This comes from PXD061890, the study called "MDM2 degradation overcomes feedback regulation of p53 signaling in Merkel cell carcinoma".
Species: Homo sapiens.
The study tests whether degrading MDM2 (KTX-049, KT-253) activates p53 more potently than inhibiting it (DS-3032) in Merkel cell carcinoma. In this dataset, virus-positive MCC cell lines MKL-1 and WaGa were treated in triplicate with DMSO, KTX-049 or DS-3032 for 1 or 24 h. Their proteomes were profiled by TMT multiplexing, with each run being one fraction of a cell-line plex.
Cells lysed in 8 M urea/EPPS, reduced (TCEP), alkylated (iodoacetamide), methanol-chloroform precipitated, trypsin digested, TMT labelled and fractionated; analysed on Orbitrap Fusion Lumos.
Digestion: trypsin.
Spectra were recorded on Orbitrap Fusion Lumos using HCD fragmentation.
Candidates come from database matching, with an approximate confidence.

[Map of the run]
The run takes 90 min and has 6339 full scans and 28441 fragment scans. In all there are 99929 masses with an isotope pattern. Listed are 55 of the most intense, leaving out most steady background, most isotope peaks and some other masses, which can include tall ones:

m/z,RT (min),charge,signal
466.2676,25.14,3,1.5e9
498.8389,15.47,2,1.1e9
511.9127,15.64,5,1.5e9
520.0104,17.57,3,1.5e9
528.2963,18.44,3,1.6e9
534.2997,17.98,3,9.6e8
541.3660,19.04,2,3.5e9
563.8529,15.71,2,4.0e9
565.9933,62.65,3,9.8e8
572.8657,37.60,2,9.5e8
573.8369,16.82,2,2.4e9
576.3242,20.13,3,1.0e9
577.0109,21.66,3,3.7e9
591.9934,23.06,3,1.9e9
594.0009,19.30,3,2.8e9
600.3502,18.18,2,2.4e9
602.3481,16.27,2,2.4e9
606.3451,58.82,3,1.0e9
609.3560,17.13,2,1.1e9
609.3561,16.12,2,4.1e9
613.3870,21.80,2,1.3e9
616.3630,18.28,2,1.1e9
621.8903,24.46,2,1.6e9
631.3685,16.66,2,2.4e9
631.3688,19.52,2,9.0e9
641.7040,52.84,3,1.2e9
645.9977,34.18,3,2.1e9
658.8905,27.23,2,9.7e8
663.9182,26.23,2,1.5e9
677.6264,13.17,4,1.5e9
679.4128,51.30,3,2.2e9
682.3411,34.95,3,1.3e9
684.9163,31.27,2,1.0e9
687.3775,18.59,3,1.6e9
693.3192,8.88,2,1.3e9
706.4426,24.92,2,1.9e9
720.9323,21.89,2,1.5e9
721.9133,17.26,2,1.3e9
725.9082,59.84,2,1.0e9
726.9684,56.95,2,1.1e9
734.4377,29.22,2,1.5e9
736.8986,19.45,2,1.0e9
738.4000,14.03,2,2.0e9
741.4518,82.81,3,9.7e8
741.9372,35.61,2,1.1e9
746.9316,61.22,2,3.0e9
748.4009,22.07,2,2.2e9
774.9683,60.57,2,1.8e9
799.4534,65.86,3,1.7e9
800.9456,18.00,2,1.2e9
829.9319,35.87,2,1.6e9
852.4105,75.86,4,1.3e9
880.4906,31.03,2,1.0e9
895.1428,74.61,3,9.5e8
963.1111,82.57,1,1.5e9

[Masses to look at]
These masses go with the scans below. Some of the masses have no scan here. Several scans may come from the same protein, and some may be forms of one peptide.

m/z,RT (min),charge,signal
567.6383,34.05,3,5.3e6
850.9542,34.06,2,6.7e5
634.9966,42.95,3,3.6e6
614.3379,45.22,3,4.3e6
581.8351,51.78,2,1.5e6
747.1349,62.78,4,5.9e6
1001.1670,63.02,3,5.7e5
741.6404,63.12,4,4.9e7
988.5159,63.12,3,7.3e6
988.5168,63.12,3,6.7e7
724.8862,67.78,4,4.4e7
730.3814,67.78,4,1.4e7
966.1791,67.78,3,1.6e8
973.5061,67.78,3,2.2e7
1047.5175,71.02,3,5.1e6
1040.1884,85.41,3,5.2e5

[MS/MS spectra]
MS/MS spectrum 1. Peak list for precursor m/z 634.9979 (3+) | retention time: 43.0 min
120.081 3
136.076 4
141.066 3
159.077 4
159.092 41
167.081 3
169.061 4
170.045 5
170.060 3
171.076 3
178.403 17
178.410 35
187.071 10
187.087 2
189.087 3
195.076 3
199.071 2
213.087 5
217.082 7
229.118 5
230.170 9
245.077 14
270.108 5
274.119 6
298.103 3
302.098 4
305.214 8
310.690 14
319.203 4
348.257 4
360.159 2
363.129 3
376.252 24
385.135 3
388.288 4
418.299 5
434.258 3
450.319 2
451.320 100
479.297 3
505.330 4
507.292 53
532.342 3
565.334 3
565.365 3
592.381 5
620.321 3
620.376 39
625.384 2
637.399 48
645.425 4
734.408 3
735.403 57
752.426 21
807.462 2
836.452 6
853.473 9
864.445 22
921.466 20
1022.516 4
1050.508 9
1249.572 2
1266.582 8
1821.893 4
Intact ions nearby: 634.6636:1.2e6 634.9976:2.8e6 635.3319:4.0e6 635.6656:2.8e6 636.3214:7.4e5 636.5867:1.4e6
Plausible peptides:
* [+304.2071]-AMIDEGETDWK[+304.2071], 0.99
Peak annotations:
ion	m/z
y1	451.320
y2	637.399
y2++	319.203
y3	752.426
y4	853.473
b1	376.252
b2	507.292
b3	620.376
b4	735.403
b5	864.445
b6	921.466
b7	1050.508
b9	1266.582
y2-NH3++	310.690
y3-H2O	734.408
y4-NH3	836.452
y6-NH3	1022.516
a1	348.257
a2	479.297
a3	592.381
int(EG-CO)	159.077
int(EG-H2O)	169.061
int(EG)	187.071
int(TD-CO)	189.087
int(TD-H2O)	199.071
int(TD)	217.082
int(ID)	229.118
int(DE)	245.077
int(DEG)	302.098
int(MID)	360.159
W immonium	159.092
tag ion	305.214

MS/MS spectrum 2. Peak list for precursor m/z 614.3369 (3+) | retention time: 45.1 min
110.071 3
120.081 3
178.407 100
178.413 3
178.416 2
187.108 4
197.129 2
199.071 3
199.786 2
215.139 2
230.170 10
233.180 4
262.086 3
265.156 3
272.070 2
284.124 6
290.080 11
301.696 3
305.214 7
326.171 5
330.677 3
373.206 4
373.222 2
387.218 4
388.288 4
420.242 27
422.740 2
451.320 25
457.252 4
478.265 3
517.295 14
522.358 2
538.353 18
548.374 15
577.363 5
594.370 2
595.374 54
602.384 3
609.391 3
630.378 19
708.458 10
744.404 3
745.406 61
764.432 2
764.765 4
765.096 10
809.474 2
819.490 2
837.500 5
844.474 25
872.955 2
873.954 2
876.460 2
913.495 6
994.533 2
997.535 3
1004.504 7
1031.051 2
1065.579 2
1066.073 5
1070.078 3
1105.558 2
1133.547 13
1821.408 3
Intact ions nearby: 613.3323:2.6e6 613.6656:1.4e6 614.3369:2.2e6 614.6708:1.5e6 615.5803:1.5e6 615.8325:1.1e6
Plausible peptides:
* [+304.2071]-DPIDVC[+57.0215]EIGSK[+304.2071], 0.99
Peak annotations:
ion	m/z
y1	451.320
y2	538.353
y3	595.374
y4	708.458
y5	837.500
y6	997.535
b1	420.242
b2	517.295
b3	630.378
b4	745.406
b5	844.474
b6	1004.504
b7	1133.547
y3-H2O	577.363
y5-H2O	819.490
a3	602.384
a7	1105.558
int(C[+57.0215]E-CO)	262.086
int(C[+57.0215]E-H2O)	272.070
int(C[+57.0215]E)	290.080
int(PID)	326.171
tag ion	305.214

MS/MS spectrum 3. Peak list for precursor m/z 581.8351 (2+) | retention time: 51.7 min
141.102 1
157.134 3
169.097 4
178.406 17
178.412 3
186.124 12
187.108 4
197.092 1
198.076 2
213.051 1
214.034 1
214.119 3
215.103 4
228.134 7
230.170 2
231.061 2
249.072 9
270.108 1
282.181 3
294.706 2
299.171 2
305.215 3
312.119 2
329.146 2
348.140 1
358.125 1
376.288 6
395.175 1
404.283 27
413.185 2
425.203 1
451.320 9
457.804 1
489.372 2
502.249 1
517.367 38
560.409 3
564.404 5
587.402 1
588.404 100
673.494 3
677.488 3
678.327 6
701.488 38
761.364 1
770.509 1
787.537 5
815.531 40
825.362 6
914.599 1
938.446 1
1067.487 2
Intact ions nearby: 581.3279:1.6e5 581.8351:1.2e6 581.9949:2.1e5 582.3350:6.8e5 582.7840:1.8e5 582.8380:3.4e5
Plausible peptides:
* [+304.2071]-VIAINVDD, 0.99
Peak annotations:
ion	m/z
y2	249.072
y3	348.140
b1	404.283
b2	517.367
b3	588.404
b4	701.488
b5	815.531
b6	914.599
y2-H2O	231.061
a1	376.288
a2	489.372
a3	560.409
a4	673.494
a5	787.537
int(NV-CO)	186.124
int(VD-CO)	187.108
int(NV)	214.119
int(VD)	215.103
int(IN)	228.134
int(AIN)	299.171
int(NVD)	329.146
tag ion	305.215

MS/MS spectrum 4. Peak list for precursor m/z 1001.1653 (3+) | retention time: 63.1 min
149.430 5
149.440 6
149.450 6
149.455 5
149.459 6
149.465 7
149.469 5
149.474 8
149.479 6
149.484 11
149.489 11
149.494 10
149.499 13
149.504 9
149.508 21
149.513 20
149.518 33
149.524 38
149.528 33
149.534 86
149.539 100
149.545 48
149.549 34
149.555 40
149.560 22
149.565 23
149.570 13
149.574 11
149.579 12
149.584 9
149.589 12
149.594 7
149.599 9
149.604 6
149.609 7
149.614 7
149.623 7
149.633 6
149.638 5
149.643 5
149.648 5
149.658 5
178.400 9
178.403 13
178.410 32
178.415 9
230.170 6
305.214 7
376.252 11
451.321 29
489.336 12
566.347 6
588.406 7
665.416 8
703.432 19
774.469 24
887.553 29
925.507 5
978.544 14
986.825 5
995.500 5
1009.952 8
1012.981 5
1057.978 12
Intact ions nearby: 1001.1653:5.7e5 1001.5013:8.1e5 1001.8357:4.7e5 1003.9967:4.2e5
Plausible peptides:
* [+304.2071]-AIVDALPPPC[+57.0215]ESAC[+57.0215]TVPTDVDK[+304.2071] + a calcium ion in place of two protons (+37.947 Da) (site open), 0.40
Peak annotations:
ion	m/z
y1	451.321
y2	566.347
y3	665.416
y6	978.544
y16++	1057.978
b1	376.252
b2	489.336
b3	588.406
b4	703.432
b5	774.469
b6	887.553
precursor-NH3+++	995.500
tag ion	305.214

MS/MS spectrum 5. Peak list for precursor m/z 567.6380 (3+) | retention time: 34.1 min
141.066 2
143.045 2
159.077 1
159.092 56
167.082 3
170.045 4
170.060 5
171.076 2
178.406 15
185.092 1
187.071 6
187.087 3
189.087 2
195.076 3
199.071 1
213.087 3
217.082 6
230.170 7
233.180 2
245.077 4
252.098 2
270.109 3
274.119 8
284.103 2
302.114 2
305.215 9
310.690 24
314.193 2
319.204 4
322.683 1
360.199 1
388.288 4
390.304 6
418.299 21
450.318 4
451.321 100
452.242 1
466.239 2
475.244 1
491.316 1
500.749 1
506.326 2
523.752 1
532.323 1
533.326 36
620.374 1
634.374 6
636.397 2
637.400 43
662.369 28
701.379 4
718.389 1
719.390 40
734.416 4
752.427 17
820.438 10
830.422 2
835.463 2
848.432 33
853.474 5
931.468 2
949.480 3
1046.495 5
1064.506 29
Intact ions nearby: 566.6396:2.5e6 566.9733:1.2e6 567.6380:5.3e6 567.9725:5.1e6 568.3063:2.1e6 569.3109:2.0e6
Against scan 1, this peptide measures about 202.08 Da lighter. Shared peaks include that scan's y1, y2, y2++, y3 and y4. Moved by the same mass: that scan's b3 to 418.299 (b1 here), b4 to 533.326 (b2 here), b5 to 662.369 (b3 here), b6 to 719.390 (b4 here), b7 to 848.432 (b5 here).
Plausible peptides:
* [+304.2071]-IDEGETDWK[+304.2071], 0.99
Peak annotations:
ion	m/z
y1	451.321
y2	637.400
y2++	319.204
y3	752.427
y4	853.474
b1	418.299
b2	533.326
b3	662.369
b4	719.390
b5	848.432
b6	949.480
b7	1064.506
y2-NH3	620.374
y2-NH3++	310.690
y3-H2O	734.416
y4-H2O	835.463
b4-H2O	701.379
b5-H2O	830.422
b6-H2O	931.468
b7-H2O	1046.495
a1	390.304
a3	634.374
a5	820.438
int(EG-CO)	159.077
int(EG)	187.071
int(TD-CO)	189.087
int(TD-H2O)	199.071
int(TD)	217.082
int(DE)	245.077
int(DW-CO)	274.119
int(DW)	302.114
W immonium	159.092
tag ion	305.215

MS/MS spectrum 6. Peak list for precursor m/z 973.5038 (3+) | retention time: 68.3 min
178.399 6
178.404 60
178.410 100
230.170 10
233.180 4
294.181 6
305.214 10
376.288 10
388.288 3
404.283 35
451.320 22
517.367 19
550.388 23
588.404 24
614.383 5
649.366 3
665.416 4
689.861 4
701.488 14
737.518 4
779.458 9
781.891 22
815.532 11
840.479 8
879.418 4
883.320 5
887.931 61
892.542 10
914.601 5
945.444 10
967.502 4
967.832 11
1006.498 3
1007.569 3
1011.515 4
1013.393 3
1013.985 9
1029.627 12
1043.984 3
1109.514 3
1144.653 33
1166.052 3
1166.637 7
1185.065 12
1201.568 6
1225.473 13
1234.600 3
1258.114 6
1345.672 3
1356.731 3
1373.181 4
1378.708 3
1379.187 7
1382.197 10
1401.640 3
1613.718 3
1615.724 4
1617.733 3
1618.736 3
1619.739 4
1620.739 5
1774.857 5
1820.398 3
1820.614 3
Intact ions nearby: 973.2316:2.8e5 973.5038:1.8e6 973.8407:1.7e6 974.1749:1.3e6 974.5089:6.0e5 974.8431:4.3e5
Compared with scan 3, this peptide measures about 1755.83 Da heavier. Shared peaks include that scan's b1, b2, b3, b4, b5 and b6.
Plausible peptides:
* [+304.2071]-VIAINVDDPDAANYNDINDVK[+304.2071] plus a sodium ion in place of a proton (+21.982 Da), site not determined, 0.90
Peak annotations:
ion	m/z
y1	451.320
y2	550.388
y3	665.416
y4	779.458
y5	892.542
y6	1007.569
y13	1774.857
y13++	887.931
y14++	945.444
y17++	1109.514
y18++	1166.052
y19++	1201.568
y20++	1258.114
b1	404.283
b2	517.367
b3	588.404
b4	701.488
b5	815.532
b6	914.601
b7	1029.627
b8	1144.653
b10	1378.708
y13-NH3++	879.418
y16-NH3++	1043.984
a1	376.288
precursor-H2O+++	967.502
precursor-NH3+++	967.832
tag ion	305.214

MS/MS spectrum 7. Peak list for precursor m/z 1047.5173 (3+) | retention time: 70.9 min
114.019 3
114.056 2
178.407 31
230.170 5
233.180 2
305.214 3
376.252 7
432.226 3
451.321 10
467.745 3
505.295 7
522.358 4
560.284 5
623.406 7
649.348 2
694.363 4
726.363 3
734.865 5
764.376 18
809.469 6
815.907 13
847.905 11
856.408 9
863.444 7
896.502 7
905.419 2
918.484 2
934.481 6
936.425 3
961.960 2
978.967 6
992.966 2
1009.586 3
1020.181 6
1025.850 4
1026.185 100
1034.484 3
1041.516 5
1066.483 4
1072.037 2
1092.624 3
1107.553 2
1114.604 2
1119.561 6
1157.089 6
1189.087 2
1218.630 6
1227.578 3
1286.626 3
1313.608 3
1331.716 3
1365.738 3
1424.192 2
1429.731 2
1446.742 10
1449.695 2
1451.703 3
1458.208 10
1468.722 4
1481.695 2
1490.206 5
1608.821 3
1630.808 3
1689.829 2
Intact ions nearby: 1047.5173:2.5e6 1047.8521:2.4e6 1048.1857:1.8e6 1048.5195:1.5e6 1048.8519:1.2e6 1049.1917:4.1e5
Plausible peptides: none found

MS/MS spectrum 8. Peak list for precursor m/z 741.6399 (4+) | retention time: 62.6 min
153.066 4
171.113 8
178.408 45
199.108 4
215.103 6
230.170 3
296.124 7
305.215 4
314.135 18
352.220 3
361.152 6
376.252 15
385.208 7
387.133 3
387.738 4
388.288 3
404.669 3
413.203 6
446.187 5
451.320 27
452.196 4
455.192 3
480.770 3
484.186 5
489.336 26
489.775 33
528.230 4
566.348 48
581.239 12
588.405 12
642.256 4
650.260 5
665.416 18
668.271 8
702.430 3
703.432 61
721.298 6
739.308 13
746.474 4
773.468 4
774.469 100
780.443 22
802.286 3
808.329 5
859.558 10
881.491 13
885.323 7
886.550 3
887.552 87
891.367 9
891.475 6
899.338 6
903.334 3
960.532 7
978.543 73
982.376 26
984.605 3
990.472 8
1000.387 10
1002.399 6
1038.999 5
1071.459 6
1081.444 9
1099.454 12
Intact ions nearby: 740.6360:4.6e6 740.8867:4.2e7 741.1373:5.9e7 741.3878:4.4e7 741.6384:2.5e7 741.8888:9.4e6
Plausible peptides:
* [+304.2071]-AIVDALPPPC[+57.0215]ESAC[+57.0215]TVPTDVDK[+304.2071], 0.99
Peak annotations:
ion	m/z
y1	451.320
y2	566.348
y3	665.416
y4	780.443
y5	881.491
y6	978.543
y6++	489.775
y15++	990.472
y16++	1038.999
b1	376.252
b2	489.336
b3	588.405
b4	703.432
b5	774.469
b6	887.552
b7	984.605
y6-H2O	960.532
y6-H2O++	480.770
a5	746.474
a6	859.558
int(PT-CO)	171.113
int(PT)	199.108
int(VD)	215.103
int(PTD-H2O)	296.124
int(PTD)	314.135
int(C[+57.0215]TV)	361.152
int(PC[+57.0215]E)	387.133
int(VPTD)	413.203
int(PPPC[+57.0215])	452.196
int(PPC[+57.0215]E)	484.186
int(PTDVD)	528.230
int(PPPC[+57.0215]E)	581.239
int(PPC[+57.0215]ESA)	642.256
int(PPPC[+57.0215]ES)	668.271
tag ion	305.215

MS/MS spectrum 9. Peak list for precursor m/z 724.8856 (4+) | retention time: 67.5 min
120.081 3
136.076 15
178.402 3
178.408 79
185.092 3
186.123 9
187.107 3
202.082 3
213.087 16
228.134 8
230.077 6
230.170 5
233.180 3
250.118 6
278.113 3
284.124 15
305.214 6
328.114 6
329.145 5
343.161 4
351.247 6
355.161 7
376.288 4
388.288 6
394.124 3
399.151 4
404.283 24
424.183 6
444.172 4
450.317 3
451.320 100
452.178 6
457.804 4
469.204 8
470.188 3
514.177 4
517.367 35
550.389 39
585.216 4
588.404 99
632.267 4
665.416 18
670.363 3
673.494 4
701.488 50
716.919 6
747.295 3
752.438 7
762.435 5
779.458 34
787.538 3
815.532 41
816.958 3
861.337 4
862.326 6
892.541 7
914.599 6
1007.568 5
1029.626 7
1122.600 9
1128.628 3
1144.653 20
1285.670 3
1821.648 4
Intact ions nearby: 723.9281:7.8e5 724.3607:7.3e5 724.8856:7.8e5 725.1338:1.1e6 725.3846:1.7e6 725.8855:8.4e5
Compared with scan 6, the neutral mass is about 21.98 Da lighter. The peaks in common include that scan's b7, b8, y1, y2, y3, y4, y5 and y6.
Plausible peptides:
* [+304.2071]-VIAINVDDPDAANYNDINDVK[+304.2071], 0.99
Peak annotations:
ion	m/z
y1	451.320
y2	550.389
y3	665.416
y4	779.458
y5	892.541
y6	1007.568
b1	404.283
b2	517.367
b3	588.404
b4	701.488
b5	815.532
b6	914.599
b7	1029.626
b8	1144.653
y4-NH3	762.435
a1	376.288
a4	673.494
a5	787.538
int(DP-CO)	185.092
int(ND-CO)	202.082
int(DP)	213.087
int(IN)	228.134
int(ND)	230.077
int(NY-CO)	250.118
int(NY)	278.113
int(PDA)	284.124
int(DDP)	328.114
int(NVD)	329.145
int(NDI)	343.161
int(PDAA)	355.161
int(DPDA)	399.151
int(NVDD)	444.172
int(PDAAN)	469.204
int(PDAANY)	632.267
Y immonium	136.076
tag ion	305.214

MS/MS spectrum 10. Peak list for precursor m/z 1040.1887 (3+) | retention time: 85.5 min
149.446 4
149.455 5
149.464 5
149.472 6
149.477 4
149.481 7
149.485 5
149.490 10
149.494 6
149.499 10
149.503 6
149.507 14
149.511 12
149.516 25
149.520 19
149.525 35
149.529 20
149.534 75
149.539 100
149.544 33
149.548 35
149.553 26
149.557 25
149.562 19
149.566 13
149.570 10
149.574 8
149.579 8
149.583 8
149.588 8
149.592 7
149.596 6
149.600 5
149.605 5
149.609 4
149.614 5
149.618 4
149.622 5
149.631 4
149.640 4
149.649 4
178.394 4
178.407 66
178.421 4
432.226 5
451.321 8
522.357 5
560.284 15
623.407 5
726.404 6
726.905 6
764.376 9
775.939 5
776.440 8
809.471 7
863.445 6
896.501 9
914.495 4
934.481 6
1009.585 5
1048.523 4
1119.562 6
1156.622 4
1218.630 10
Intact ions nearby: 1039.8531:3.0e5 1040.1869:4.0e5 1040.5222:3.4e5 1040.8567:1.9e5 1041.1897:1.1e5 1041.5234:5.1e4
Plausible peptides:
* [+304.2071]-AEGSDVANAVLDGADC[+57.0215]IM[+15.9949]LSGETAK[+304.2071], 0.90
Peak annotations:
ion	m/z
y1	451.321
y2	522.357
y3	623.407
y5	809.471
y6	896.501
y7	1009.585
y8	1156.622
b5	764.376
b6	863.445
b7	934.481
b8	1048.523
b9	1119.562
b10	1218.630

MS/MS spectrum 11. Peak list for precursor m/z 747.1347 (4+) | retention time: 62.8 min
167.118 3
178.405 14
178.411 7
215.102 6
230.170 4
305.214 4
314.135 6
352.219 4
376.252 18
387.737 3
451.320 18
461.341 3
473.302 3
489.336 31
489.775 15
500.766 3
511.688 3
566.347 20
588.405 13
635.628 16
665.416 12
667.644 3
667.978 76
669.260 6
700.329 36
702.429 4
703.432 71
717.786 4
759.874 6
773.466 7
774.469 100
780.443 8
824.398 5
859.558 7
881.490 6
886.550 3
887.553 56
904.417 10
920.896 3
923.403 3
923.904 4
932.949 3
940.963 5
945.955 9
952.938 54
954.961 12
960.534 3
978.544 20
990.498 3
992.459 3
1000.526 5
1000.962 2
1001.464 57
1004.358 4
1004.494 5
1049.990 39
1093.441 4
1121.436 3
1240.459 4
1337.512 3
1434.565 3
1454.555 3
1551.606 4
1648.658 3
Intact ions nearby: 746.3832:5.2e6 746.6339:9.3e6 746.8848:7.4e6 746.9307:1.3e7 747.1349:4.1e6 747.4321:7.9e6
Plausible peptides: unassigned

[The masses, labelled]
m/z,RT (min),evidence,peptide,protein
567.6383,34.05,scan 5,[+304.2071]-IDEGETDWK[+304.2071],PPA1 (or a close relative)
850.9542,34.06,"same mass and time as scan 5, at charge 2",[+304.2071]-IDEGETDWK[+304.2071],PPA1 (or a close relative)
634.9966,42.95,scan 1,[+304.2071]-AMIDEGETDWK[+304.2071],PPA1
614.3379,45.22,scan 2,[+304.2071]-DPIDVC[+57.0215]EIGSK[+304.2071],PPA1 (or a close relative)
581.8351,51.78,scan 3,[+304.2071]-VIAINVDD,PPA1
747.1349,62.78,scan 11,not assigned,-
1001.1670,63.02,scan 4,"[+304.2071]-AIVDALPPPC[+57.0215]ESAC[+57.0215]TVPTDVDK[+304.2071] plus a calcium ion in place of two protons (+37.947 Da), site not determined (only a guess)","PPA1, if the peptide is right"
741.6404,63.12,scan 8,[+304.2071]-AIVDALPPPC[+57.0215]ESAC[+57.0215]TVPTDVDK[+304.2071],PPA1
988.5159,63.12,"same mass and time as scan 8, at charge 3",[+304.2071]-AIVDALPPPC[+57.0215]ESAC[+57.0215]TVPTDVDK[+304.2071],PPA1
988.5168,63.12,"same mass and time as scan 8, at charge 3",[+304.2071]-AIVDALPPPC[+57.0215]ESAC[+57.0215]TVPTDVDK[+304.2071],PPA1
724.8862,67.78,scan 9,[+304.2071]-VIAINVDDPDAANYNDINDVK[+304.2071],PPA1
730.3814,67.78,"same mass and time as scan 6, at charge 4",[+304.2071]-VIAINVDDPDAANYNDINDVK[+304.2071] with a sodium ion in place of a proton (+21.982 Da) (unlocalised),PPA1
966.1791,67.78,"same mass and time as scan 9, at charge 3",[+304.2071]-VIAINVDDPDAANYNDINDVK[+304.2071],PPA1
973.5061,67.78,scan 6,[+304.2071]-VIAINVDDPDAANYNDINDVK[+304.2071] with a sodium ion in place of a proton (+21.982 Da) (unlocalised),PPA1
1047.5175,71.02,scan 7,not assigned,-
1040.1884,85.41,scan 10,[+304.2071]-AEGSDVANAVLDGADC[+57.0215]IM[+15.9949]LSGETAK[+304.2071],PKM

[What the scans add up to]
- Scans 1, 2, 3, 5, 6, 8 and 9: 6 peptides of Inorganic pyrophosphatase (PPA1, Q15181). These scans cover residues 118-128, 145-176 and 261-282 of its 289 residues. 2 of the peptides could also come from a close relative. Scan 4 may belong here too.